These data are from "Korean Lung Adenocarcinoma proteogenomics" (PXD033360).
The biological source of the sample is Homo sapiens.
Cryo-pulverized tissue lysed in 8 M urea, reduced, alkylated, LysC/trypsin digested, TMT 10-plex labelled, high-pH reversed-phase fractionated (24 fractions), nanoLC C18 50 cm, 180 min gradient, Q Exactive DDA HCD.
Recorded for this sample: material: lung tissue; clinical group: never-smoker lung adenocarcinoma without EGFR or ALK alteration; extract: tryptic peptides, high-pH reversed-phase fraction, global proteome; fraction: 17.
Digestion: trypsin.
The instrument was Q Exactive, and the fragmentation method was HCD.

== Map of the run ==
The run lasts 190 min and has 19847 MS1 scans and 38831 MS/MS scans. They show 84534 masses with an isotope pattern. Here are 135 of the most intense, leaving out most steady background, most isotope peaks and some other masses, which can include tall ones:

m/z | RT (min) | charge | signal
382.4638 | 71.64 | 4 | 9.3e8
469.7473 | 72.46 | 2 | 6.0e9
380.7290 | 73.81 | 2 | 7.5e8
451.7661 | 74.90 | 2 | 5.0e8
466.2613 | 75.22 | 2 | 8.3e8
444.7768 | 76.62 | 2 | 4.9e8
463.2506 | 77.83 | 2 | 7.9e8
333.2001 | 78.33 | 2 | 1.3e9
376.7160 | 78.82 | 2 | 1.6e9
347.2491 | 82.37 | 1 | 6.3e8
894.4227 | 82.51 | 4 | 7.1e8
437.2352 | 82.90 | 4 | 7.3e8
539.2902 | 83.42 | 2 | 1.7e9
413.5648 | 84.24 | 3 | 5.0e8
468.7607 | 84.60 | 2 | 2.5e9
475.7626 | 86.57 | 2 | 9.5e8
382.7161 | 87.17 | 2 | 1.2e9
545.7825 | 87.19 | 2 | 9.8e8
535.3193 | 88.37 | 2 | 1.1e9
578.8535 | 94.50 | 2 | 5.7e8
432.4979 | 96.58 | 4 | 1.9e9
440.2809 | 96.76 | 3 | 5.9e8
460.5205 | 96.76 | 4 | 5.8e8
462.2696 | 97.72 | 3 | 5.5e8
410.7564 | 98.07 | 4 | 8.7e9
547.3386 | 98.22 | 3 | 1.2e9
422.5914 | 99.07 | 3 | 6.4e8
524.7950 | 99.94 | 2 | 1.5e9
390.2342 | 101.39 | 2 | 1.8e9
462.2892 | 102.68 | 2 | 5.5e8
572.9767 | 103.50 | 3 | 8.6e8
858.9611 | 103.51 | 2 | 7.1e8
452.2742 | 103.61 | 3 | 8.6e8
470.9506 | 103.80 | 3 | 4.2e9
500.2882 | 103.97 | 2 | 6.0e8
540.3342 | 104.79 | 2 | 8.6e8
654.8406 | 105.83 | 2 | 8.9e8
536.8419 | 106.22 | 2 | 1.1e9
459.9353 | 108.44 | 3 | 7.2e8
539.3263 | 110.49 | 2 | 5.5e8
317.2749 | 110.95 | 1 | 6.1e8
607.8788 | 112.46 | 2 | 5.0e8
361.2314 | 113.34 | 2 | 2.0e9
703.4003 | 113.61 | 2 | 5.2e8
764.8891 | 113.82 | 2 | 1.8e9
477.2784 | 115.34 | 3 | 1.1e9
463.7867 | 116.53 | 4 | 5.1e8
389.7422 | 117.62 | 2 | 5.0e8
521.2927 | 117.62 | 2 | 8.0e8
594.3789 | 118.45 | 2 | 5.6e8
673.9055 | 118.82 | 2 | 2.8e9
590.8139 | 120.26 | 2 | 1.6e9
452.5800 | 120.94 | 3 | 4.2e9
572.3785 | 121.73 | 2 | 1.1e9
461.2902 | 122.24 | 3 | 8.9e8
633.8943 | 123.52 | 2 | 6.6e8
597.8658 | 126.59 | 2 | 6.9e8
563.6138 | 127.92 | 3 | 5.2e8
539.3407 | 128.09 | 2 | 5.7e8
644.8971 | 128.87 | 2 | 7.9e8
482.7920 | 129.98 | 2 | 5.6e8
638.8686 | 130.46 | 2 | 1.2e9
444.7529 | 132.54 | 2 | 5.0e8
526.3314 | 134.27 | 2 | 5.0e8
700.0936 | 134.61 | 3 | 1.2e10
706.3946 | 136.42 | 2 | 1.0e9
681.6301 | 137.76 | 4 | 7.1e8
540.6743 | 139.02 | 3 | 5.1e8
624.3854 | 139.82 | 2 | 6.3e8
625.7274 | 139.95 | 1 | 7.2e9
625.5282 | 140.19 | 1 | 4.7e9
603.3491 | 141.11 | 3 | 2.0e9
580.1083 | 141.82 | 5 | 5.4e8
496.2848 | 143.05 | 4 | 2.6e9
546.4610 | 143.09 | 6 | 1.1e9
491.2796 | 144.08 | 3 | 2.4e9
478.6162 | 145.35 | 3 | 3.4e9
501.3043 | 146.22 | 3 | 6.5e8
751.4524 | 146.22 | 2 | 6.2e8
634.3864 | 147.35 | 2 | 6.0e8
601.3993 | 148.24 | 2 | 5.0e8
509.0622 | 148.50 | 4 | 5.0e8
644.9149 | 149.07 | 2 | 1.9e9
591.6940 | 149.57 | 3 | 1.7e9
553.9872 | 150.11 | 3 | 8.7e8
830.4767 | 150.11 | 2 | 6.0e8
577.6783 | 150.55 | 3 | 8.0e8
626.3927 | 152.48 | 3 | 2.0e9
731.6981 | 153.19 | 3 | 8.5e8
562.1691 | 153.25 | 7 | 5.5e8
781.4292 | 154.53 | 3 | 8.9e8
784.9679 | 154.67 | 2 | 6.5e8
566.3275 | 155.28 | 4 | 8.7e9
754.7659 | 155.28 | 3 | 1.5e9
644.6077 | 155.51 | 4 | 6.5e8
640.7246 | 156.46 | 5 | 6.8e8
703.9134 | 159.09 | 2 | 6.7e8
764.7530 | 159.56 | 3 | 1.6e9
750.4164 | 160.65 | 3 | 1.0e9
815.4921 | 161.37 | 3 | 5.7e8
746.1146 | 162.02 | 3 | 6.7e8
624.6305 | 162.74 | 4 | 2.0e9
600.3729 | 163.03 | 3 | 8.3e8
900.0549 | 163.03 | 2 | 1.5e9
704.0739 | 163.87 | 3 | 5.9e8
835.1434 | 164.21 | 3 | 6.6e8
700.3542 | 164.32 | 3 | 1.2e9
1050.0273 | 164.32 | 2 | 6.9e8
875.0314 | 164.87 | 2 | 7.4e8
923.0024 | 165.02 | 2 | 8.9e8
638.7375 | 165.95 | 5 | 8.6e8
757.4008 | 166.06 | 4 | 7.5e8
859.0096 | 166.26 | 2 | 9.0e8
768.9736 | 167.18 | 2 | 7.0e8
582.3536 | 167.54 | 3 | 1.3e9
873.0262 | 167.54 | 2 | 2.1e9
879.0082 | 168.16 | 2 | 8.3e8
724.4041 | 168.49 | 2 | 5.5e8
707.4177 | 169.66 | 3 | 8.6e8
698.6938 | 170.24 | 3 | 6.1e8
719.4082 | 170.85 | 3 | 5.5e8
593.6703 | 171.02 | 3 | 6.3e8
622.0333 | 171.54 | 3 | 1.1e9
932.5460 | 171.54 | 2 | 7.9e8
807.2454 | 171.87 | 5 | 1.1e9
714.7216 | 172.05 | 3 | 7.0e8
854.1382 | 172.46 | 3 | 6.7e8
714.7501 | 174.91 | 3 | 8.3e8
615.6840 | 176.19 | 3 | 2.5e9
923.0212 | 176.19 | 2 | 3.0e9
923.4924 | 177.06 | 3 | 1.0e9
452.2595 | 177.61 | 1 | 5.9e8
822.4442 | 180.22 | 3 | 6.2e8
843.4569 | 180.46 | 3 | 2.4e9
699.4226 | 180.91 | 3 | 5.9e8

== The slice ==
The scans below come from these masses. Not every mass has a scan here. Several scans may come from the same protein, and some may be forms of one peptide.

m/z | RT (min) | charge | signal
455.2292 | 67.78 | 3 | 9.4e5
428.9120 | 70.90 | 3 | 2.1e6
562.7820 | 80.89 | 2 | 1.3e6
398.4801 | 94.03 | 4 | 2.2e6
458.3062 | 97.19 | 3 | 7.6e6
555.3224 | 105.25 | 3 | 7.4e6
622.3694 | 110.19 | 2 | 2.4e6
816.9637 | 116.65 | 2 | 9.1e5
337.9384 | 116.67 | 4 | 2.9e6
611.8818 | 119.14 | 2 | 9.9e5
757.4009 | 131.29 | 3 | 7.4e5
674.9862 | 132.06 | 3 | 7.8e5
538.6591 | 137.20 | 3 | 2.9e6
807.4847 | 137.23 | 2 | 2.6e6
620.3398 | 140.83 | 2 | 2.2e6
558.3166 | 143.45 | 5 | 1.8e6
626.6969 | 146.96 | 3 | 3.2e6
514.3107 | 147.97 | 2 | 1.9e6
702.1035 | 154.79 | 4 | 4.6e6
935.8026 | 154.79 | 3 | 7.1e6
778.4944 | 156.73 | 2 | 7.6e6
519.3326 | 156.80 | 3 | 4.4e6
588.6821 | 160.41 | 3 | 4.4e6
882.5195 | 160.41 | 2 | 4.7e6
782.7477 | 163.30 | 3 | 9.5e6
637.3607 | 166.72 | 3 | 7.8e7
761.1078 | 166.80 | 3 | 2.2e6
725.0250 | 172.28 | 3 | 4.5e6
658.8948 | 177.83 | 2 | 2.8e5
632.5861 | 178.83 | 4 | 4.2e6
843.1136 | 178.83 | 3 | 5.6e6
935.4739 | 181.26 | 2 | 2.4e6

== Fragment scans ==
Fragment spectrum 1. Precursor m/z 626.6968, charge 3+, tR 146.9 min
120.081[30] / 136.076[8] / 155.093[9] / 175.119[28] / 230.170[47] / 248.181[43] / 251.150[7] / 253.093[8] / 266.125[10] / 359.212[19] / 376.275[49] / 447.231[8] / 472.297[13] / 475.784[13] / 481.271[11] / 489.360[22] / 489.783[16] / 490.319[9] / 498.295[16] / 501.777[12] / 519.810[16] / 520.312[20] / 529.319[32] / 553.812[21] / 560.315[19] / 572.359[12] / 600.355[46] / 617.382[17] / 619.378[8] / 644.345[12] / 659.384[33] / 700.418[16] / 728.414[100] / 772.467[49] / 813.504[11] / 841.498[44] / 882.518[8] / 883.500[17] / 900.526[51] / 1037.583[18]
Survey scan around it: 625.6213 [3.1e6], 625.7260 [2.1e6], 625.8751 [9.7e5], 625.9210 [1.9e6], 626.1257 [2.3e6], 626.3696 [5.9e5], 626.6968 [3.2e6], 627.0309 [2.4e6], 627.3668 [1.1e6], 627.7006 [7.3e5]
Proposed peptide: [+229.1629]-ELGAQLHQLVLNSAR - very high, 99%
Protein: Arf-GAP with coiled-coil, ANK repeat and PH domain-containing protein 1 (ACAP1, Q15027)
Peaks accounted for: 175.12 y(1) | 230.17 cleaved tag | 251.15 int LH | 266.13 int HQ | 359.21 b(1) | 447.23 y(4) | 472.30 b(2) | 481.27 b(7)-NH3^2+ | 489.78 b(7)^2+ | 529.32 b(3) | 553.81 b(8)^2+ | 560.32 y(5) | 572.36 a(4) | 600.36 b(4) | 659.38 y(6) | 700.42 a(5) | 728.41 b(5) | 772.47 y(7) | 813.50 a(6) | 841.50 b(6) | 882.52 y(8)-H2O | 883.50 y(8)-NH3 | 900.53 y(8) | 1037.58 y(9)

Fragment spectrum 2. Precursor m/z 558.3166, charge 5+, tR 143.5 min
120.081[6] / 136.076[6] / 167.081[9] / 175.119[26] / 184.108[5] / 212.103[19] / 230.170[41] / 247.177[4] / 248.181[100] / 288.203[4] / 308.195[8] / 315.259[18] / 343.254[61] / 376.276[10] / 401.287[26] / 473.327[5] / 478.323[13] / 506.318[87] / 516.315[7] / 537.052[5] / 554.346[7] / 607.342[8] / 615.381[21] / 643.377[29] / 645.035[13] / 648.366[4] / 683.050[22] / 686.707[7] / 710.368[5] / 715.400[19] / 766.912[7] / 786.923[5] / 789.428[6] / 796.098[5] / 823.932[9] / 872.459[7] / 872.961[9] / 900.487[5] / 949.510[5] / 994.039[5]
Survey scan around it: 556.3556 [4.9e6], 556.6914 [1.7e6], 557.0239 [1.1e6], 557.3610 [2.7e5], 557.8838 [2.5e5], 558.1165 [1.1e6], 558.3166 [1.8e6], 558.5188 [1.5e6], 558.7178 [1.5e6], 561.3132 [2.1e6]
Proposed peptide: none found

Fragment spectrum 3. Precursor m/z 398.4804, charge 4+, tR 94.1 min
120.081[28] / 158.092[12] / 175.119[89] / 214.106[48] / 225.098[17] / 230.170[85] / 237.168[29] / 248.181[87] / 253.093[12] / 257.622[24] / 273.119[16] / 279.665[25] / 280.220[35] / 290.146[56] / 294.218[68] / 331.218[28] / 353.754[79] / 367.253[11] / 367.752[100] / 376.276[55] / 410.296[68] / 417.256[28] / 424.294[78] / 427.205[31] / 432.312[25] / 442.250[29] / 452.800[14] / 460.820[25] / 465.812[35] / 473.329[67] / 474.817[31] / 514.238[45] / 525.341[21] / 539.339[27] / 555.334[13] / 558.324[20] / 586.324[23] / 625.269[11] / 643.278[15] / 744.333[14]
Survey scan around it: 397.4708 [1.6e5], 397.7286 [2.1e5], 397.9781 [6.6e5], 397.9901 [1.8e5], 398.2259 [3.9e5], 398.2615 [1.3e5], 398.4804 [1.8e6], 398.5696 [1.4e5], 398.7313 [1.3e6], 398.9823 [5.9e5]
Proposed peptide: [+229.1629]-K[+229.1629]FLTESHDR - very high, 99%
Protein: Serine protease HTRA1 (HTRA1, Q92743)
Peaks accounted for: 120.08 imm(F) | 158.09 y(1)-NH3 | 175.12 y(1) | 214.11 y(3)^2+ | 225.10 int SH | 230.17 cleaved tag | 253.09 int HD | 257.62 y(4)^2+ | 273.12 y(2)-NH3 | 290.15 y(2) | 294.22 b(1)^2+ | 367.75 b(2)^2+ | 424.29 b(3)^2+ | 427.21 y(3) | 465.81 b(4)-H2O^2+ | 474.82 b(4)^2+ | 514.24 y(4) | 539.34 b(5)^2+ | 625.27 y(5)-H2O | 643.28 y(5) | 744.33 y(6)

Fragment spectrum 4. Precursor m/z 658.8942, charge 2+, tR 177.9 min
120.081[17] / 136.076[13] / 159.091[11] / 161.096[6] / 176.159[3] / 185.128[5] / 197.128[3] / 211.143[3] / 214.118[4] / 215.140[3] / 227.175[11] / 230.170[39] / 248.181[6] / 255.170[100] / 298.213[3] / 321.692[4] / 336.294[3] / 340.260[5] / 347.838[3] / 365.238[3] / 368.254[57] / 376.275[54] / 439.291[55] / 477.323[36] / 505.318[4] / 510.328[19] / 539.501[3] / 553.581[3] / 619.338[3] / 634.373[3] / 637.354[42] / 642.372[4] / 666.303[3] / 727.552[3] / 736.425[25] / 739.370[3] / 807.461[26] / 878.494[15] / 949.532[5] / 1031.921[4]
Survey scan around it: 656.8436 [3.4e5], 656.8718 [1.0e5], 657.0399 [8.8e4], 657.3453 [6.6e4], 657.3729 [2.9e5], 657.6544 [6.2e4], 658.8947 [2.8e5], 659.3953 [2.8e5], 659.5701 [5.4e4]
Proposed peptide: [+42.0106]-VLLAAAVC[+57.0215]TK[+229.1629] - very high, 99%
Protein: Coatomer subunit delta (ARCN1, P48444)
Peaks accounted for: 185.13 int LA | 214.12 int AAA | 227.18 a(2) | 230.17 cleaved tag | 255.17 b(2) | 298.21 int LLA | 340.26 a(3) | 368.25 b(3) | 376.28 y(1) | 439.29 b(4) | 477.32 y(2) | 510.33 b(5) | 619.34 y(3)-H2O | 637.35 y(3) | 736.43 y(4) | 807.46 y(5) | 878.49 y(6) | 949.53 y(7)

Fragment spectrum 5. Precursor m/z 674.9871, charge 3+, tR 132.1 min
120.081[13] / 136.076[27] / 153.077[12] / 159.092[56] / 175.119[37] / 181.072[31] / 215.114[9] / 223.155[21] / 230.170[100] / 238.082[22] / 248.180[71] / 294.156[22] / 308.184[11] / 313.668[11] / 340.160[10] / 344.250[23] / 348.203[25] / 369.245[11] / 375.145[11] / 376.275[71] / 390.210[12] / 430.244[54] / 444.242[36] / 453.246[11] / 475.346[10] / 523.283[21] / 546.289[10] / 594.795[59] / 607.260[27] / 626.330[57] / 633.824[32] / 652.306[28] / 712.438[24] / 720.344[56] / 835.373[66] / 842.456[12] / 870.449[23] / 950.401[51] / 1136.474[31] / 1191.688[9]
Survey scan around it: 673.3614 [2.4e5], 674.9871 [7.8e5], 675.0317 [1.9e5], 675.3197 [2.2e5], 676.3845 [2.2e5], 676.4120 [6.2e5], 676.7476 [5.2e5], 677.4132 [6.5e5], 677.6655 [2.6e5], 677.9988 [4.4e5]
Proposed peptide: [+229.1629]-RPC[+57.0215]PFWN[+0.9840]DISQC[+57.0215]GR - high, 90%
Protein: ERO1-like protein alpha (ERO1A, Q96HE7)
Peaks accounted for: 120.08 imm(F) | 159.09 imm(W) | 175.12 y(1) | 215.11 y(2)-NH3 | 230.17 cleaved tag | 313.67 b(3)-NH3^2+ | 375.15 y(3)-NH3 | 444.24 b(5)^2+ | 594.80 b(7)^2+ | 607.26 y(5) | 626.33 b(3)-NH3 | 652.31 b(8)^2+ | 720.34 y(6) | 835.37 y(7) | 870.45 b(5)-NH3 | 950.40 y(8) | 1136.47 y(9)

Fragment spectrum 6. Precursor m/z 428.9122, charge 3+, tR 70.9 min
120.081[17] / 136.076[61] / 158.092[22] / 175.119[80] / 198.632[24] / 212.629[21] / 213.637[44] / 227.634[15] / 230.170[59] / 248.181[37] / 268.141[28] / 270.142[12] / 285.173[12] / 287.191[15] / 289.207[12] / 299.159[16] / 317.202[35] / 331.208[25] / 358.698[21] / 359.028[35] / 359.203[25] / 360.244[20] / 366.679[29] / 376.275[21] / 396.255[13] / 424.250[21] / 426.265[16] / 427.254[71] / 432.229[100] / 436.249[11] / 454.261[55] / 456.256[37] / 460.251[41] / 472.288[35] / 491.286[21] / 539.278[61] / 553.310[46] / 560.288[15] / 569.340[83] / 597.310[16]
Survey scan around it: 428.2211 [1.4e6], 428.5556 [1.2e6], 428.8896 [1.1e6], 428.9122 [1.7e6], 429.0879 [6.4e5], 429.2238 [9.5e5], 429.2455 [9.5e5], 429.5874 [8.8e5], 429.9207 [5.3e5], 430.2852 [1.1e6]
Proposed peptide: [+229.1629]-SDQRPPVTR - very high, 99%
Protein: Inositol polyphosphate-4-phosphatase type I A (INPP4A, Q96PE3)
Peaks accounted for: 158.09 y(1)-NH3 | 175.12 y(1) | 230.17 cleaved tag | 285.17 y(5)^2+ | 289.21 a(1) | 317.20 b(1) | 358.70 b(4)^2+ | 427.25 y(7)^2+ | 432.23 b(2) | 472.29 y(4) | 560.29 b(3) | 569.34 y(5)

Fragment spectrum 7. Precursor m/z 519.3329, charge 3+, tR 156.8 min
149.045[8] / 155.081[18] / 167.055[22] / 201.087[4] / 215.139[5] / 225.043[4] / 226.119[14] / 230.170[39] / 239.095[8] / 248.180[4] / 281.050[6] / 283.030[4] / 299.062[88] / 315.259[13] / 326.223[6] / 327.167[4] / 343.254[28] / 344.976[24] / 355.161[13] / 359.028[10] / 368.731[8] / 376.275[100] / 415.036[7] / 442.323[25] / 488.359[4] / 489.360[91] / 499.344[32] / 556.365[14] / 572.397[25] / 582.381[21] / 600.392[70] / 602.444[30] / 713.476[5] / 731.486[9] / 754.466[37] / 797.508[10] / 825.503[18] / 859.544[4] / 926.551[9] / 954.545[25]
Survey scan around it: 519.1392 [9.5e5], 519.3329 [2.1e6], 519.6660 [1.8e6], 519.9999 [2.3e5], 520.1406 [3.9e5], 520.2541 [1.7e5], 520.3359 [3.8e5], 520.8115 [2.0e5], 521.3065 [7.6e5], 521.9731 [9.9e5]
Proposed peptide: [+229.1629]-LVGTPGAELLK[+229.1629] - very high, 99%
Protein: Mitogen-activated protein kinase 14 (MAPK14, Q16539)
Peaks accounted for: 155.08 int PG | 201.09 int AE | 226.12 int PGA | 230.17 cleaved tag | 315.26 a(1) | 327.17 int TPGA | 343.25 b(1) | 355.16 int PGAE | 376.28 y(1) | 442.32 b(2) | 489.36 y(2) | 499.34 b(3) | 572.40 a(4) | 582.38 b(4)-H2O | 600.39 b(4) | 602.44 y(3) | 713.48 y(4)-H2O | 731.49 y(4) | 754.47 b(6) | 797.51 a(7) | 825.50 b(7) | 859.54 y(6) | 926.55 a(8) | 954.55 b(8)

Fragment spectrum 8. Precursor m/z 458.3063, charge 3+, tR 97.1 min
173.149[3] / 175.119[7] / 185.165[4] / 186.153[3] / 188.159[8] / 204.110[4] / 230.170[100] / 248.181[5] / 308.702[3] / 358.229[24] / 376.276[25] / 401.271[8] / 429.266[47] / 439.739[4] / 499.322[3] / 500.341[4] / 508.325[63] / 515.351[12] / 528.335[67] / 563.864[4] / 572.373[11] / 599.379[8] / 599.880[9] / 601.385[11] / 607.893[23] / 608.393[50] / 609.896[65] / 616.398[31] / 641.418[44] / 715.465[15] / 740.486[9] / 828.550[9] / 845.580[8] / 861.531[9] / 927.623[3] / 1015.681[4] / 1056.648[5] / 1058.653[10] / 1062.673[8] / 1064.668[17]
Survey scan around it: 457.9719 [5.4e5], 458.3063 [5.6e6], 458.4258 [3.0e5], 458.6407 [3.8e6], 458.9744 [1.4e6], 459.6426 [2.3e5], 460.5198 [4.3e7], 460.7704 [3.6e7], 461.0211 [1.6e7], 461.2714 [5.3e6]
Proposed peptide: [+229.1629]-QAVIVTRK[+229.1629] - very high, 99%
Protein: Pro-interleukin-16 (IL16, Q14005)
Peaks accounted for: 230.17 cleaved tag | 308.70 y(3)-NH3^2+ | 358.23 b(1) | 376.28 y(1) | 401.27 a(2) | 429.27 b(2) | 499.32 b(7)^2+ | 500.34 a(3) | 515.35 y(2)-NH3 | 528.34 b(3) | 616.40 y(3)-NH3 | 641.42 b(4) | 715.47 y(4)-NH3 | 740.49 b(5) | 828.55 y(5)-NH3 | 845.58 y(5) | 927.62 y(6)-NH3 | 1015.68 y(7)

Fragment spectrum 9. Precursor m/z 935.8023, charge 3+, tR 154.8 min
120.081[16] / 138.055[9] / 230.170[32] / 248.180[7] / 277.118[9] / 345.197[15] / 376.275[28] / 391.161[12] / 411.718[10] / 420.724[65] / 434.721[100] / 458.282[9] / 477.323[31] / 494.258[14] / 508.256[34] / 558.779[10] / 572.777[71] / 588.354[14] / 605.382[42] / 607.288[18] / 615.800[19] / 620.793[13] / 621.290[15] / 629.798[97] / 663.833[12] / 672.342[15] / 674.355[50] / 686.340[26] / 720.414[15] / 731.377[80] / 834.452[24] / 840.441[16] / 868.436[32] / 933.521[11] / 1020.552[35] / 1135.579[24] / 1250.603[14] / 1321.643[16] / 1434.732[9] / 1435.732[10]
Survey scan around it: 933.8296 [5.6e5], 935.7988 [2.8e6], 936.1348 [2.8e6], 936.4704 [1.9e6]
Proposed peptide: [+229.1629]-DLTDGHFENILADN[+0.9840]SVNDQTK[+229.1629] - very high, 99%
Protein: Serpin B5 (SERPINB5, P36952)
Peaks accounted for: 120.08 imm(F) | 230.17 cleaved tag | 277.12 int FE | 345.20 b(1) | 376.28 y(1) | 391.16 int FEN | 434.72 b(6)^2+ | 458.28 b(2) | 477.32 y(2) | 508.26 b(7)^2+ | 572.78 b(8)^2+ | 588.35 y(3)-NH3 | 605.38 y(3) | 620.79 b(9)-H2O^2+ | 621.29 b(9)-NH3^2+ | 629.80 b(9)^2+ | 674.36 b(4) | 686.34 b(10)^2+ | 720.41 y(4) | 731.38 b(5) | 834.45 y(5) | 840.44 a(6) | 868.44 b(6) | 933.52 y(6) | 1020.55 y(7) | 1135.58 y(8) | 1250.60 y(9) | 1321.64 y(10) | 1434.73 y(11) | 1435.73 y(11) isotope

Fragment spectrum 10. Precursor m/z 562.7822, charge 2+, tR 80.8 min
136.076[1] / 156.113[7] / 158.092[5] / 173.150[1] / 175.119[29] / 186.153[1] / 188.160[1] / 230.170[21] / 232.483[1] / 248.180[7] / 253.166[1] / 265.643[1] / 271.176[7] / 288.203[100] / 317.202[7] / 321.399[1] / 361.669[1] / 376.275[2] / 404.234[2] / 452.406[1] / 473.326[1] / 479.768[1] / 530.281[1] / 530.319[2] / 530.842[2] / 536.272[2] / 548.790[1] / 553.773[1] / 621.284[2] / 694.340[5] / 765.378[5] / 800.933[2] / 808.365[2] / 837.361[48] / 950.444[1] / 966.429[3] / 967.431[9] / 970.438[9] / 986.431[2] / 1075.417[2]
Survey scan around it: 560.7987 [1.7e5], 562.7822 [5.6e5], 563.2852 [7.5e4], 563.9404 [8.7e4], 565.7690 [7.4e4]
Proposed peptide: [+229.1629]-SSC[+57.0215]GTDLR - moderate, 65%
Protein: Ubiquitin carboxyl-terminal hydrolase 34 (USP34, Q70CQ2), if the peptide is right
Peaks accounted for: 158.09 y(1)-NH3 | 175.12 y(1) | 230.17 cleaved tag | 271.18 y(2)-NH3 | 288.20 y(2) | 317.20 b(1) | 404.23 b(2) | 536.27 a(3) | 553.77 p-H2O^2+ | 621.28 b(4) | 808.37 y(7) | 837.36 b(6) | 950.44 b(7)

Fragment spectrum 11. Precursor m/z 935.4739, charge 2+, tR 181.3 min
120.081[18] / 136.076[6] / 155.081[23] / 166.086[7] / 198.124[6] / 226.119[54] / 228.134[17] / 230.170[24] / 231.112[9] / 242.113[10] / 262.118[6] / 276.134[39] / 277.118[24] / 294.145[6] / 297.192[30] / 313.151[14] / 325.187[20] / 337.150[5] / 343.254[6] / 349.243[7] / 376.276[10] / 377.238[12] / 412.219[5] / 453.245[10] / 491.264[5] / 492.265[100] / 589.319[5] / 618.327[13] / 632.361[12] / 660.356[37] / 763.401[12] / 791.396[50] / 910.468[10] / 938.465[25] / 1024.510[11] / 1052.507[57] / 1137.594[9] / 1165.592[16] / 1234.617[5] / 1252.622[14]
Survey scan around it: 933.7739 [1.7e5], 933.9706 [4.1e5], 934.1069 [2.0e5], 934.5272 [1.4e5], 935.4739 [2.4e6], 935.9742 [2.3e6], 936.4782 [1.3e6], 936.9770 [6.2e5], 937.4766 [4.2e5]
Proposed peptide: [+229.1629]-FDPAMFNISPGAVQF - very high, 99%
Protein: NudC domain-containing protein 3 (NUDCD3, Q8IVD9)
Peaks accounted for: 120.08 imm(F) | 155.08 int PG | 166.09 y(1) | 226.12 int PGA | 228.13 int NI | 230.17 cleaved tag | 242.11 int SPG | 262.12 int FN | 276.13 y(2)-H2O | 277.12 y(2)-NH3 | 294.15 y(2) | 313.15 int SPGA | 325.19 int PGAV | 349.24 a(1) | 377.24 b(1) | 412.22 int NISP | 453.25 int PGAVQ | 492.27 b(2) | 589.32 b(3) | 618.33 y(6) | 632.36 a(4) | 660.36 b(4) | 763.40 a(5) | 791.40 b(5) | 910.47 a(6) | 938.47 b(6) | 1024.51 a(7) | 1052.51 b(7) | 1137.59 a(8) | 1165.59 b(8) | 1234.62 b(9)-H2O | 1252.62 b(9)

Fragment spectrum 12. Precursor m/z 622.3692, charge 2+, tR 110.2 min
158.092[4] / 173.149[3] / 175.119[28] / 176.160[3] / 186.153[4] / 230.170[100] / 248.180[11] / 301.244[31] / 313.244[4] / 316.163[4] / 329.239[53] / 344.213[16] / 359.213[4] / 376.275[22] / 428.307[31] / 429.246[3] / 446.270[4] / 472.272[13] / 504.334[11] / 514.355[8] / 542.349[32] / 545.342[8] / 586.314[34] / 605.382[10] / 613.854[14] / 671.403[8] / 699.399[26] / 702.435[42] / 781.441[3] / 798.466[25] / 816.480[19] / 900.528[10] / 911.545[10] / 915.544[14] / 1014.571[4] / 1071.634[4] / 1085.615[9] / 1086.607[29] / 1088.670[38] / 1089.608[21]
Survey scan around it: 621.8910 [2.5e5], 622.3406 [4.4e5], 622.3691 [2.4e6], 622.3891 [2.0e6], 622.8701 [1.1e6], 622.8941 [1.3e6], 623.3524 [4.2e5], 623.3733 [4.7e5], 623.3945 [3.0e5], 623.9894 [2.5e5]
Proposed peptide: [+229.1629]-NQNIVLSAR - very high, 99%
Protein: NBAS subunit of NRZ tethering complex (NBAS, A2RRP1)
Peaks accounted for: 158.09 y(1)-NH3 | 175.12 y(1) | 230.17 cleaved tag | 316.16 y(3)-NH3 | 344.21 b(1) | 429.25 y(4)-NH3 | 446.27 y(4) | 472.27 b(2) | 545.34 y(5) | 586.31 b(3) | 613.85 p-NH3^2+ | 671.40 a(4) | 699.40 b(4) | 781.44 b(5)-NH3 | 798.47 b(5) | 900.53 y(8) | 911.55 b(6)

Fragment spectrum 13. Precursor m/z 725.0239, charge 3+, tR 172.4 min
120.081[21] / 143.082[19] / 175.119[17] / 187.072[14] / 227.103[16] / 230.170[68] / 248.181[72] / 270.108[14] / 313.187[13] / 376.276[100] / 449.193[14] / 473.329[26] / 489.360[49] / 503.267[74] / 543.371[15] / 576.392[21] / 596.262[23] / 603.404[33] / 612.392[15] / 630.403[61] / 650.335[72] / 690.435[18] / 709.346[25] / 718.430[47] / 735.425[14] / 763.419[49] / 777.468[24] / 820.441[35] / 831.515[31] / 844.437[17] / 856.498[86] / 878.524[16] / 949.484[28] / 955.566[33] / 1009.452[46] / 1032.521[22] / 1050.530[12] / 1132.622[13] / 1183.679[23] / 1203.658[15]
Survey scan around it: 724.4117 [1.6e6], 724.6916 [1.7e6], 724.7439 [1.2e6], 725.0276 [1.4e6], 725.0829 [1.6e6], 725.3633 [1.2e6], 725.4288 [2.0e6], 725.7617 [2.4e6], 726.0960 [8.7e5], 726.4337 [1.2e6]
Proposed peptide: [+229.1629]-TGDFLGETIGNELFNC[+57.0215]R at M+1 - very high, 99%
Protein: Ubiquitin carboxyl-terminal hydrolase 34 (USP34, Q70CQ2)
Peaks accounted for: 120.08 imm(F) | 175.12 y(1) | 230.17 cleaved tag | 449.19 y(3) | 503.27 b(3) | 596.26 y(4) | 650.34 b(4) | 709.35 y(5) | 735.43 a(5) | 763.42 b(5) | 820.44 b(6) | 949.48 b(7) | 1009.45 y(8) | 1032.52 b(8)-H2O | 1050.53 b(8)

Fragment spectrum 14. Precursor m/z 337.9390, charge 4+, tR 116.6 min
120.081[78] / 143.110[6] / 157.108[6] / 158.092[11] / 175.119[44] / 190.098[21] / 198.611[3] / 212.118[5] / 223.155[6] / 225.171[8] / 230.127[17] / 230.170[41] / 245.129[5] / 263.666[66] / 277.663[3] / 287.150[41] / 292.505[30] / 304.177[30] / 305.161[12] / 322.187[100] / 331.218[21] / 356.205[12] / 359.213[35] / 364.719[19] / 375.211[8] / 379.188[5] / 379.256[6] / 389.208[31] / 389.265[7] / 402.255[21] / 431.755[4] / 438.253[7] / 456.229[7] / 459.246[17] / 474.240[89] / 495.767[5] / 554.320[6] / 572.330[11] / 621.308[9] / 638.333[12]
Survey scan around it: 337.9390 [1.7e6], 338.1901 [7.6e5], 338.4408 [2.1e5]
Proposed peptide: [+229.1629]-EDFRLHFR - very high, 99%
Protein: ERO1-like protein alpha (ERO1A, Q96HE7)
Peaks accounted for: 120.08 imm(F) | 157.11 y(1)-H2O | 158.09 y(1)-NH3 | 175.12 y(1) | 230.13 y(3)^2+ | 230.17 cleaved tag | 292.51 y(6)^3+ | 304.18 y(2)-H2O | 305.16 y(2)-NH3 | 322.19 y(2) | 331.22 a(1) | 356.21 y(5)-NH3^2+ | 359.21 b(1) | 364.72 y(5)^2+ | 389.21 b(4)^2+ | 438.25 y(6)^2+ | 456.23 b(2)-H2O | 459.25 y(3) | 474.24 b(2) | 495.77 y(7)^2+ | 554.32 y(4)-H2O | 572.33 y(4) | 621.31 b(3)

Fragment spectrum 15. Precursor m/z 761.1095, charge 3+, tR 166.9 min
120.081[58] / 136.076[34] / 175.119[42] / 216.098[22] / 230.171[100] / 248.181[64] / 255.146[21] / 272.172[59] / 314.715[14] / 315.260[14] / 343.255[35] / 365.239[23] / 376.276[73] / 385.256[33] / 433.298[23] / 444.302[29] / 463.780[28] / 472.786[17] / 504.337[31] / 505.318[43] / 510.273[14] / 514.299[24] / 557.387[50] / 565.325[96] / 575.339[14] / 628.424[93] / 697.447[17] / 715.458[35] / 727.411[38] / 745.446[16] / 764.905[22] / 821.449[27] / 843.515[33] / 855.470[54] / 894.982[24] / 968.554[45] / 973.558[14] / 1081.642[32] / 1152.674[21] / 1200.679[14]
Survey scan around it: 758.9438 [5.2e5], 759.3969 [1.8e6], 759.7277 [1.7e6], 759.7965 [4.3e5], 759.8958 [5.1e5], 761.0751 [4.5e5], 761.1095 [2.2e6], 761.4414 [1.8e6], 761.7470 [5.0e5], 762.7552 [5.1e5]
Proposed peptide: [+229.1629]-LTLASQTNAALLQNVELPR - very high, 99%
Protein: Nuclear receptor coactivator 6 (NCOA6, Q14686)
Peaks accounted for: 175.12 y(1) | 216.10 int SQ | 230.17 cleaved tag | 255.15 y(2)-NH3 | 272.17 y(2) | 315.26 a(1) | 343.26 b(1) | 385.26 y(3) | 444.30 b(2) | 514.30 y(4) | 557.39 b(3) | 628.42 b(4) | 697.45 b(5)-H2O | 715.46 b(5) | 727.41 y(6) | 843.52 b(6) | 855.47 y(7) | 968.55 y(8) | 1081.64 y(9) | 1152.67 y(10) | 1200.68 b(10)

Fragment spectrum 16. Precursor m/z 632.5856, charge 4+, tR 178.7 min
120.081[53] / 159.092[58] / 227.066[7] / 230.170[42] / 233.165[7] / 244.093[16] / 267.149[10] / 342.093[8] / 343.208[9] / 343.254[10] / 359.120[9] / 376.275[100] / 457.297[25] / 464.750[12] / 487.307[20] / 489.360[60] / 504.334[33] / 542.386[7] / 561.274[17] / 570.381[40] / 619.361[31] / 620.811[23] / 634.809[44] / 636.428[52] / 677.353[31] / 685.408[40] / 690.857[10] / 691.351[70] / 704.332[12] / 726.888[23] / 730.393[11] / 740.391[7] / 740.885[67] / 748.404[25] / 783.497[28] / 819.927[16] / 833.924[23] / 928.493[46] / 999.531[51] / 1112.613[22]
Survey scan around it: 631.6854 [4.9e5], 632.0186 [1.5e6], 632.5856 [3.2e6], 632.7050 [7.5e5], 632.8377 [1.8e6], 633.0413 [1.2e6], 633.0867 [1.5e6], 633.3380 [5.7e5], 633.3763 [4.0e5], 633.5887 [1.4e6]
Proposed peptide: [+229.1629]-DETEFRNFIVWLEDQK[+229.1629] - very high, 99%
Protein: RNA transcription, translation and transport factor protein (RTRAF, Q9Y224)
Peaks accounted for: 120.08 imm(F) | 159.09 imm(W) | 230.17 cleaved tag | 244.09 int DQ | 376.28 y(1) | 487.31 y(2)-NH3 | 504.33 y(2) | 561.27 b(7)^2+ | 619.36 y(3) | 634.81 b(8)^2+ | 691.35 b(9)^2+ | 704.33 b(4) | 730.39 y(4)-H2O | 740.89 b(10)^2+ | 748.40 y(4) | 833.92 b(11)^2+

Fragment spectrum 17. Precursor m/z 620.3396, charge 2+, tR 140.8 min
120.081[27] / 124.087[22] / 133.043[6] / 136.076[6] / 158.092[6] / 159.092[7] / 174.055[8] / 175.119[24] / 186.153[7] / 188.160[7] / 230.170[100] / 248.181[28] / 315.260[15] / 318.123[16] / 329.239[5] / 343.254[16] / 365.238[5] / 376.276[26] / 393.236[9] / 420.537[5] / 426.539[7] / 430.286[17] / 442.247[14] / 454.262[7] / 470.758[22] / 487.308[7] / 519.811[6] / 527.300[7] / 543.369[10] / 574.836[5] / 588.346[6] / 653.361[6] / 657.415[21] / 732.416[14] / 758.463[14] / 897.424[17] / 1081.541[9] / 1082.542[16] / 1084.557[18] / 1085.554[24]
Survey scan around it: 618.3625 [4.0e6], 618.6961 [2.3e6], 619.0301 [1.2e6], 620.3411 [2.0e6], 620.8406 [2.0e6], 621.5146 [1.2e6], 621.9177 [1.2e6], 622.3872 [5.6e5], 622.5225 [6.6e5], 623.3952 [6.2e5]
Proposed peptide: [+229.1629]-ISINTFC[+57.0215]R - very high, 99%
Protein: Guanylate cyclase soluble subunit alpha-2 (GUCY1A2, P33402)
Peaks accounted for: 120.08 imm(F) | 133.04 imm(C(cam)) | 158.09 y(1)-NH3 | 175.12 y(1) | 230.17 cleaved tag | 315.26 a(1) | 318.12 y(2)-NH3 | 343.25 b(1) | 430.29 b(2) | 543.37 b(3) | 657.42 b(4) | 758.46 b(5) | 897.42 y(7)

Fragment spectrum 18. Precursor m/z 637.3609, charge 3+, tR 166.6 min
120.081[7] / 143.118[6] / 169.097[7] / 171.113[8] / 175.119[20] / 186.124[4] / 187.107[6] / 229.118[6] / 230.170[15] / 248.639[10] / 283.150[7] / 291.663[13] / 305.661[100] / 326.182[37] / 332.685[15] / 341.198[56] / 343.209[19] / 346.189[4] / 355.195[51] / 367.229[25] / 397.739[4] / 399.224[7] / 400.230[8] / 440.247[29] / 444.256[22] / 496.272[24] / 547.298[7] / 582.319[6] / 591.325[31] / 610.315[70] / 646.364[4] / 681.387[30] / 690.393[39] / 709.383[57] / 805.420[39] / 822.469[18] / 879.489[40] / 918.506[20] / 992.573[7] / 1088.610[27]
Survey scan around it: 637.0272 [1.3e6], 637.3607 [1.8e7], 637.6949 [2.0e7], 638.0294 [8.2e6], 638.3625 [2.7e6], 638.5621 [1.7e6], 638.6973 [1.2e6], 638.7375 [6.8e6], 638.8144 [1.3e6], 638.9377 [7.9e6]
Proposed peptide: [+229.1629]-HENVIGLLDVFTPAR - very high, 99%
Protein: Mitogen-activated protein kinase 14 (MAPK14, Q16539)
Peaks accounted for: 120.08 imm(F) | 143.12 int IG-CO | 169.10 int PA | 171.11 int IG | 175.12 y(1) | 229.12 int LD | 230.17 cleaved tag | 248.64 b(2)^2+ | 305.66 b(3)^2+ | 326.18 y(3)-NH3 | 343.21 y(3) | 346.19 b(4)-H2O^2+ | 355.20 b(4)^2+ | 367.23 b(1) | 399.22 int GLLD | 440.25 b(6)^2+ | 444.26 y(4) | 496.27 b(2) | 582.32 a(3) | 591.33 y(5) | 610.32 b(3) | 681.39 a(4) | 690.39 y(6) | 709.38 b(4) | 805.42 y(7) | 822.47 b(5) | 879.49 b(6) | 918.51 y(8) | 992.57 b(7) | 1088.61 y(10)

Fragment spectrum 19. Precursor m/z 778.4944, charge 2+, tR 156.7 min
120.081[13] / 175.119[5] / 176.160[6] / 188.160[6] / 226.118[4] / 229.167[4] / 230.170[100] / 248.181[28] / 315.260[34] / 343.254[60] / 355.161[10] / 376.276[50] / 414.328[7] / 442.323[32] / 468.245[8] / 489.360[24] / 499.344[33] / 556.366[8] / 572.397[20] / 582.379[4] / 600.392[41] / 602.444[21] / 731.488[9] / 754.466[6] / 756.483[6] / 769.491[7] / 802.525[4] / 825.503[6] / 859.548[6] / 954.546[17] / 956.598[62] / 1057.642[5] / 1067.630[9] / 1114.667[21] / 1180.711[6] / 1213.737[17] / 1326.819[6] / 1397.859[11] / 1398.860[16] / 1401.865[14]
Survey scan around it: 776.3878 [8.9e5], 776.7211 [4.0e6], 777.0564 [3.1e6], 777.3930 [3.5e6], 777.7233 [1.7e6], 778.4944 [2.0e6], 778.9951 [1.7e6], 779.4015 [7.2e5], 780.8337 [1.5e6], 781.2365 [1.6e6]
The same neutral mass as scan 7, at another charge and at about the same time. The peaks in common include scan 7's b(6), b(7), b(8), y(1), y(2), y(3), y(4) and y(6).
Proposed peptide: [+229.1629]-LVGTPGAELLK[+229.1629] - very high, 99%
Protein: Mitogen-activated protein kinase 14 (MAPK14, Q16539)
Peaks accounted for: 226.12 int PGA | 230.17 cleaved tag | 315.26 a(1) | 343.25 b(1) | 355.16 int PGAE | 376.28 y(1) | 414.33 a(2) | 442.32 b(2) | 468.25 int PGAEL | 489.36 y(2) | 499.34 b(3) | 572.40 a(4) | 582.38 b(4)-H2O | 600.39 b(4) | 602.44 y(3) | 731.49 y(4) | 754.47 b(6) | 769.49 p-H2O^2+ | 802.53 y(5) | 825.50 b(7) | 859.55 y(6) | 954.55 b(8) | 956.60 y(7) | 1057.64 y(8) | 1067.63 b(9) | 1114.67 y(9) | 1180.71 b(10) | 1213.74 y(10)

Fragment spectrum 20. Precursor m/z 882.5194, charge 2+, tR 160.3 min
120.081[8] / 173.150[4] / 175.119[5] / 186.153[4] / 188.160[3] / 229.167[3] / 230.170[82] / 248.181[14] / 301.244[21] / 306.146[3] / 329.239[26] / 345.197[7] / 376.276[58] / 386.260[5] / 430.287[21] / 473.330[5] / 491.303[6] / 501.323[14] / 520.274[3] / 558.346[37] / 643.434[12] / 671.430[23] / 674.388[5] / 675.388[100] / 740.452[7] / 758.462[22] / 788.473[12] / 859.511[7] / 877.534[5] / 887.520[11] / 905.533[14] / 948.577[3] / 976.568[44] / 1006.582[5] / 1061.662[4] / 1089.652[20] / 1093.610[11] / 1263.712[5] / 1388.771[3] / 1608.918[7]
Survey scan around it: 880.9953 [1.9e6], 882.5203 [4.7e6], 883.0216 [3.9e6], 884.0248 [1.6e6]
Proposed peptide: [+229.1629]-VTAGISFAIPSDK[+229.1629] - very high, 99%
Protein: Serine protease HTRA1 (HTRA1, Q92743)
Peaks accounted for: 120.08 imm(F) | 230.17 cleaved tag | 301.24 a(1) | 306.15 int SFA | 329.24 b(1) | 376.28 y(1) | 430.29 b(2) | 473.33 a(3) | 491.30 y(2) | 501.32 b(3) | 558.35 b(4) | 643.43 a(5) | 671.43 b(5) | 675.39 y(4) | 740.45 b(6)-H2O | 758.46 b(6) | 788.47 y(5) | 859.51 y(6) | 877.53 a(7) | 887.52 b(7)-H2O | 905.53 b(7) | 948.58 a(8) | 976.57 b(8) | 1006.58 y(7) | 1061.66 a(9) | 1089.65 b(9) | 1093.61 y(8) | 1263.71 y(10) | 1388.77 b(12)

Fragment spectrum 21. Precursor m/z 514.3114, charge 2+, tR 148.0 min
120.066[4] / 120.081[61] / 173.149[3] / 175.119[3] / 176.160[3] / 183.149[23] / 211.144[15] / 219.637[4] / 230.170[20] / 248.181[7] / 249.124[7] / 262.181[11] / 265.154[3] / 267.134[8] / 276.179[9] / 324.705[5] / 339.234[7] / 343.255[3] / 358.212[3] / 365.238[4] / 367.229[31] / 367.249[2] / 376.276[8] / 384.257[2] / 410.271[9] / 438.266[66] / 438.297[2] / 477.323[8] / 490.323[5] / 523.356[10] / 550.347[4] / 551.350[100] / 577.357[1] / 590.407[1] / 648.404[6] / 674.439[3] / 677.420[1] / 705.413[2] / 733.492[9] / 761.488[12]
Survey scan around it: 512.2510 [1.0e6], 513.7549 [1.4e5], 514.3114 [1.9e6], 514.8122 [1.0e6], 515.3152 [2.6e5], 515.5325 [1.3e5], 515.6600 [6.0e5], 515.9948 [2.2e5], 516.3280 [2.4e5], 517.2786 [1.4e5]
Proposed peptide: [+229.1629]-HALPLFT - very high, 99%
Protein: Protein HID1 (HID1, Q8IV36)
Peaks accounted for: 120.07 y(1) | 120.08 imm(F) | 183.15 int LP-CO | 211.14 int LP | 230.17 cleaved tag | 249.12 y(2)-H2O | 267.13 y(2) | 324.71 b(4)^2+ | 339.23 a(1) | 358.21 int PLF | 367.23 b(1) | 410.27 a(2) | 438.27 b(2) | 523.36 a(3) | 551.35 b(3) | 648.40 b(4) | 733.49 a(5) | 761.49 b(5)

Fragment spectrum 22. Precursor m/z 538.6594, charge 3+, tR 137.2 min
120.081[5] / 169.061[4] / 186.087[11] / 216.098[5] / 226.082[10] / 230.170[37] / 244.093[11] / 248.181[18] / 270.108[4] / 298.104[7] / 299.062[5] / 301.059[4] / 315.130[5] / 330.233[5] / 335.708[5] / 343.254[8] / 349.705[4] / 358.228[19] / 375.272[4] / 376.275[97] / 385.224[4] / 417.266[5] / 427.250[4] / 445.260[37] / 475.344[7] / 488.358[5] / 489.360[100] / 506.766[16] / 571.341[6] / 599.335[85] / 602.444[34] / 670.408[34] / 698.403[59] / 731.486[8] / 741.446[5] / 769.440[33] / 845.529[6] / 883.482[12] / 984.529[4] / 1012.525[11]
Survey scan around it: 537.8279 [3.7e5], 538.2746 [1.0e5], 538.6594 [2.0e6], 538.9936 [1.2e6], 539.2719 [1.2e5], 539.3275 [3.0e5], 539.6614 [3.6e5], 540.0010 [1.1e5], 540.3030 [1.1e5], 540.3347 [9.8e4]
Proposed peptide: [+229.1629]-QSPGVANELLK[+229.1629] - very high, 99%
Protein: NBAS subunit of NRZ tethering complex (NBAS, A2RRP1)
Peaks accounted for: 186.09 int AN | 216.10 int NE-CO | 226.08 int NE-H2O | 230.17 cleaved tag | 244.09 int NE | 315.13 int ANE | 330.23 a(1) | 358.23 b(1) | 376.28 y(1) | 417.27 a(2) | 427.25 b(2)-H2O | 445.26 b(2) | 489.36 y(2) | 571.34 a(4) | 599.34 b(4) | 602.44 y(3) | 670.41 a(5) | 698.40 b(5) | 731.49 y(4) | 741.45 a(6) | 769.44 b(6) | 845.53 y(5) | 883.48 b(7) | 984.53 a(8) | 1012.53 b(8)

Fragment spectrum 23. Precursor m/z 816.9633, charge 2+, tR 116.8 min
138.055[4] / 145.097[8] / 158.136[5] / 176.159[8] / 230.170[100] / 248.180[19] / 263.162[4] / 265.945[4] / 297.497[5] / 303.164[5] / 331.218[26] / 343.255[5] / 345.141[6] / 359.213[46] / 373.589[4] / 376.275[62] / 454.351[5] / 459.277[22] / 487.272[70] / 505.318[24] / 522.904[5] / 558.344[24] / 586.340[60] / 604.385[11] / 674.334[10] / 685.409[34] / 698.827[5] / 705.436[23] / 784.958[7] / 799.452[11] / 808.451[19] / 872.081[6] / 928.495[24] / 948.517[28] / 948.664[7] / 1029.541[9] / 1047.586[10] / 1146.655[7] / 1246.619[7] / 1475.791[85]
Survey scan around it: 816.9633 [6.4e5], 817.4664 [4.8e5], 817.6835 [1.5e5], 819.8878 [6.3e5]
Proposed peptide: [+229.1629]-EQVVNETVEK[+229.1629] - very high, 99%
Protein: Next to BRCA1 gene 1 protein (NBR1, Q14596)
Peaks accounted for: 230.17 cleaved tag | 331.22 a(1) | 345.14 int NET | 359.21 b(1) | 376.28 y(1) | 459.28 a(2) | 487.27 b(2) | 505.32 y(2) | 558.34 a(3) | 586.34 b(3) | 604.39 y(3) | 685.41 b(4) | 705.44 y(4) | 799.45 b(5) | 808.45 p-NH3^2+ | 928.50 b(6) | 948.52 y(6) | 1029.54 b(7) | 1047.59 y(7) | 1146.66 y(8)

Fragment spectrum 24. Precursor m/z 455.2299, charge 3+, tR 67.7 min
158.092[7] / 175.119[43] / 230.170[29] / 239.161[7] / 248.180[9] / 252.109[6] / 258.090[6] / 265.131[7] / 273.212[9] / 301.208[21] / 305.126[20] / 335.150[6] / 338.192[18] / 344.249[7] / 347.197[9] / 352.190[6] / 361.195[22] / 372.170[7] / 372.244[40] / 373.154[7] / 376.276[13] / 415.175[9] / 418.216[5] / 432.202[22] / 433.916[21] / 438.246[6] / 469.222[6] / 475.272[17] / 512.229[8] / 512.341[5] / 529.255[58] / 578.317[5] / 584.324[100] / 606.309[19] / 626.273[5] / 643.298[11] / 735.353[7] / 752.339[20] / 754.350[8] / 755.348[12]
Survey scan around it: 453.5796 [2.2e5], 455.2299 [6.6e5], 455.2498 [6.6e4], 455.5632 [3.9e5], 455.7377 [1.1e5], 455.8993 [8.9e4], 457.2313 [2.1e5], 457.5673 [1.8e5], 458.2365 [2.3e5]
Proposed peptide: [+229.1629]-AAPDHNPPC[+57.0215]R - very high, 99%
Protein: Next to BRCA1 gene 1 protein (NBR1, Q14596)
Peaks accounted for: 158.09 y(1)-NH3 | 175.12 y(1) | 230.17 cleaved tag | 252.11 int HN | 258.09 int PC[+57.0215] | 265.13 y(4)^2+ | 273.21 a(1) | 301.21 b(1) | 335.15 y(2) | 344.25 a(2) | 352.19 b(5)-H2O^2+ | 361.20 b(5)^2+ | 372.24 b(2) | 415.18 y(3)-NH3 | 418.22 b(6)^2+ | 432.20 y(3) | 512.23 y(4)-NH3 | 529.26 y(4) | 584.32 b(4) | 626.27 y(5)-NH3 | 643.30 y(5)

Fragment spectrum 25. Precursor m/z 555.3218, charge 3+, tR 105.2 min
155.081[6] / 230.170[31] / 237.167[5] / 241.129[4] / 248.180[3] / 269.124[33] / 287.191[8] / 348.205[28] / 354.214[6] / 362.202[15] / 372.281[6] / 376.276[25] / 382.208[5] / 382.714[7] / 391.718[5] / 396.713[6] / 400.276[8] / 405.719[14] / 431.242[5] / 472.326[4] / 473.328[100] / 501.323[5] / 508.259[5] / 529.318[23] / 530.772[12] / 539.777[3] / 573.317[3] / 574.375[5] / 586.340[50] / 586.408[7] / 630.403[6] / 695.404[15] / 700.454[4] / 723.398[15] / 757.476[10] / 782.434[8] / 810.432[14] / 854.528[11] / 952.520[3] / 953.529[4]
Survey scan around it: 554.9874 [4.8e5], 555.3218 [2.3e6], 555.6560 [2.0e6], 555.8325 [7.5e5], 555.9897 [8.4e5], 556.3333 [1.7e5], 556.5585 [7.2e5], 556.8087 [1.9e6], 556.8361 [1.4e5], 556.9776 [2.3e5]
Proposed peptide: [+229.1629]-GIEGHSPGNLPK[+229.1629] - very high, 99%
Protein: Zinc finger C2HC domain-containing protein 1A (ZC2HC1A, Q96GY0)
Peaks accounted for: 155.08 int PG | 230.17 cleaved tag | 237.17 y(2)^2+ | 269.12 int PGN | 287.19 b(1) | 362.20 b(5)^2+ | 372.28 a(2) | 376.28 y(1) | 382.21 int PGNL | 396.71 b(6)-H2O^2+ | 400.28 b(2) | 405.72 b(6)^2+ | 473.33 y(2) | 501.32 a(3) | 529.32 b(3) | 530.77 b(9)-H2O^2+ | 539.78 b(9)^2+ | 586.34 b(4) | 586.41 y(3) | 695.40 a(5) | 700.45 y(4) | 723.40 b(5) | 757.48 y(5) | 782.43 a(6) | 810.43 b(6) | 854.53 y(6)

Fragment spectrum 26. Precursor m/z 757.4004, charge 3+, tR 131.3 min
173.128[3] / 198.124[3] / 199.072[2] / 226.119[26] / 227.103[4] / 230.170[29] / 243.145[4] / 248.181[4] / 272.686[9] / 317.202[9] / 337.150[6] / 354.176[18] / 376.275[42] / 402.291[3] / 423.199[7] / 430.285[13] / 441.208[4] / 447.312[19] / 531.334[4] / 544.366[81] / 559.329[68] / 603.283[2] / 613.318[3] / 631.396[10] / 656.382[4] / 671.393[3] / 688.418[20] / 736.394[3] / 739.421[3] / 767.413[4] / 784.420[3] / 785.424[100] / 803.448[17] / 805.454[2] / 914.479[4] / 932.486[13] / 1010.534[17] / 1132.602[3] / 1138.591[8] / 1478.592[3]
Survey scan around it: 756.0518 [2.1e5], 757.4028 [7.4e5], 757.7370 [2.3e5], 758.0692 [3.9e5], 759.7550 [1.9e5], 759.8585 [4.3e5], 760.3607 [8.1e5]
Proposed peptide: [+229.1629]-SLEPEPQQSLEDGSPAK[+229.1629] - very high, 99%
Protein: Protein HID1 (HID1, Q8IV36)
Peaks accounted for: 198.12 int PQ-CO | 226.12 int PQ | 227.10 int EP | 230.17 cleaved tag | 272.69 y(3)^2+ | 317.20 b(1) | 354.18 int PQQ | 376.28 y(1) | 402.29 a(2) | 430.29 b(2) | 441.21 int PQQS | 447.31 y(2) | 531.33 a(3) | 544.37 y(3) | 559.33 b(3) | 631.40 y(4) | 656.38 b(4) | 671.39 y(5)-NH3 | 688.42 y(5) | 767.41 b(5)-H2O | 785.42 b(5) | 803.45 y(6) | 914.48 y(7)-H2O | 932.49 y(7) | 1010.53 b(7) | 1132.60 y(9) | 1138.59 b(8)

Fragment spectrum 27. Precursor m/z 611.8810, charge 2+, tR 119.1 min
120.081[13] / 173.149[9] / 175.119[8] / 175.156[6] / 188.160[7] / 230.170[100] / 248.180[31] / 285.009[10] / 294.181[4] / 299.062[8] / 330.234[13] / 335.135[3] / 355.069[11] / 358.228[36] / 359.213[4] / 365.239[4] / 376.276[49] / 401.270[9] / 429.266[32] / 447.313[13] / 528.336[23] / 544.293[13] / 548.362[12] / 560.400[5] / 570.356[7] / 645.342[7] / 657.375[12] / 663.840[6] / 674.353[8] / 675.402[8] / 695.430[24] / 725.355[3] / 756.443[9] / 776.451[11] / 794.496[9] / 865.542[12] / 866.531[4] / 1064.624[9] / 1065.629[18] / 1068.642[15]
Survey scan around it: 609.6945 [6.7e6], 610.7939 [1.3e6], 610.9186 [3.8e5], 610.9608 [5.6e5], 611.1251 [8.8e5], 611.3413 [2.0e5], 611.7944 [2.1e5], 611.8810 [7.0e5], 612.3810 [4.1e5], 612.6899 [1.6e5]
Proposed peptide: [+229.1629]-QAVFTAK[+229.1629] - very high, 99%
Protein: Ubiquitin carboxyl-terminal hydrolase 34 (USP34, Q70CQ2)
Peaks accounted for: 120.08 imm(F) | 230.17 cleaved tag | 330.23 a(1) | 358.23 b(1) | 376.28 y(1) | 401.27 a(2) | 429.27 b(2) | 447.31 y(2) | 528.34 b(3) | 548.36 y(3) | 675.40 b(4) | 695.43 y(4) | 776.45 b(5) | 794.50 y(5) | 865.54 y(6)

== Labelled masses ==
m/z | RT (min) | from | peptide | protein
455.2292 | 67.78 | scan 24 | [+229.1629]-AAPDHNPPC[+57.0215]R | NBR1
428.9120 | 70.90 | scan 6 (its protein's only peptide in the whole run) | [+229.1629]-SDQRPPVTR | INPP4A (rests on one peptide)
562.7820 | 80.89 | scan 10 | [+229.1629]-SSC[+57.0215]GTDLR (uncertain) | USP34, if the peptide is right
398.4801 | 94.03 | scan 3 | [+229.1629]-K[+229.1629]FLTESHDR | HTRA1
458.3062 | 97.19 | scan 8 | [+229.1629]-QAVIVTRK[+229.1629] | IL16
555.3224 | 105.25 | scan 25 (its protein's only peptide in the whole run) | [+229.1629]-GIEGHSPGNLPK[+229.1629] | ZC2HC1A (rests on one peptide)
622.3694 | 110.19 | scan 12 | [+229.1629]-NQNIVLSAR | NBAS
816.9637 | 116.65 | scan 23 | [+229.1629]-EQVVNETVEK[+229.1629] | NBR1
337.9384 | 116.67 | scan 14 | [+229.1629]-EDFRLHFR | ERO1A
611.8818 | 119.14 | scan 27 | [+229.1629]-QAVFTAK[+229.1629] | USP34
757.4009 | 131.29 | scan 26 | [+229.1629]-SLEPEPQQSLEDGSPAK[+229.1629] | HID1
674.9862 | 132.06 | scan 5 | [+229.1629]-RPC[+57.0215]PFWN[+0.9840]DISQC[+57.0215]GR | ERO1A
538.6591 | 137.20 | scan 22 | [+229.1629]-QSPGVANELLK[+229.1629] | NBAS
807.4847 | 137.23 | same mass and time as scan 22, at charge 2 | [+229.1629]-QSPGVANELLK[+229.1629] | NBAS
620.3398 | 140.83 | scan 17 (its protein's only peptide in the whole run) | [+229.1629]-ISINTFC[+57.0215]R | GUCY1A2 (rests on one peptide)
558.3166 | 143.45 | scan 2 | unknown | -
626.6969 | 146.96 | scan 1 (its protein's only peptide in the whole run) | [+229.1629]-ELGAQLHQLVLNSAR | ACAP1 (rests on one peptide)
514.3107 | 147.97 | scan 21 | [+229.1629]-HALPLFT | HID1
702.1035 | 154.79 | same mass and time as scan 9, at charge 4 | [+229.1629]-DLTDGHFENILADN[+0.9840]SVNDQTK[+229.1629] | SERPINB5
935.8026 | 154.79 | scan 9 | [+229.1629]-DLTDGHFENILADN[+0.9840]SVNDQTK[+229.1629] | SERPINB5
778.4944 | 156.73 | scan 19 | [+229.1629]-LVGTPGAELLK[+229.1629] | MAPK14
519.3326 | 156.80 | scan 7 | [+229.1629]-LVGTPGAELLK[+229.1629] | MAPK14
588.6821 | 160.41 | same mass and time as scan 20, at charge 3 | [+229.1629]-VTAGISFAIPSDK[+229.1629] | HTRA1
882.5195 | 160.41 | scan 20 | [+229.1629]-VTAGISFAIPSDK[+229.1629] | HTRA1
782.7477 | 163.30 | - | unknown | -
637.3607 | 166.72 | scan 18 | [+229.1629]-HENVIGLLDVFTPAR | MAPK14
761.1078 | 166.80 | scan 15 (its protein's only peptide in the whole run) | [+229.1629]-LTLASQTNAALLQNVELPR | NCOA6 (rests on one peptide)
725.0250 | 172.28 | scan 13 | [+229.1629]-TGDFLGETIGNELFNC[+57.0215]R at M+1 | USP34
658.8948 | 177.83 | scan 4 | [+42.0106]-VLLAAAVC[+57.0215]TK[+229.1629] | ARCN1
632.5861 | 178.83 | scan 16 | [+229.1629]-DETEFRNFIVWLEDQK[+229.1629] | RTRAF
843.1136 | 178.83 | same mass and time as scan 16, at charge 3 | [+229.1629]-DETEFRNFIVWLEDQK[+229.1629] | RTRAF
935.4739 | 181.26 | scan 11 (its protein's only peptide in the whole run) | [+229.1629]-FDPAMFNISPGAVQF | NUDCD3 (rests on one peptide)

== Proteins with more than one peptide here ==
- Scans 3 and 20: 2 peptides of Serine protease HTRA1 (HTRA1, Q92743). These scans cover residues 347-359 and 362-370 of its 480 residues.
- Scans 5 and 14: 2 peptides of ERO1-like protein alpha (ERO1A, Q96HE7). These scans cover residues 83-96 and 376-383 of its 468 residues.
- Scans 7, 18 and 19: 2 peptides of Mitogen-activated protein kinase 14 (MAPK14, Q16539). These scans cover residues 80-94 and 238-248 of its 360 residues.
- Scans 12 and 22: 2 peptides of NBAS subunit of NRZ tethering complex (NBAS, A2RRP1). These scans cover residues 722-730 and 945-955 of its 2371 residues.
- Scans 13 and 27: 2 peptides of Ubiquitin carboxyl-terminal hydrolase 34 (USP34, Q70CQ2). These scans cover residues 726-742 and 1920-1926 of its 3546 residues. Scan 10 may belong here too.
- Scans 21 and 26: 2 peptides of Protein HID1 (HID1, Q8IV36). These scans cover residues 244-250 and 640-656 of its 788 residues.
- Scans 23 and 24: 2 peptides of Next to BRCA1 gene 1 protein (NBR1, Q14596). These scans cover residues 163-172 and 661-670 of its 966 residues.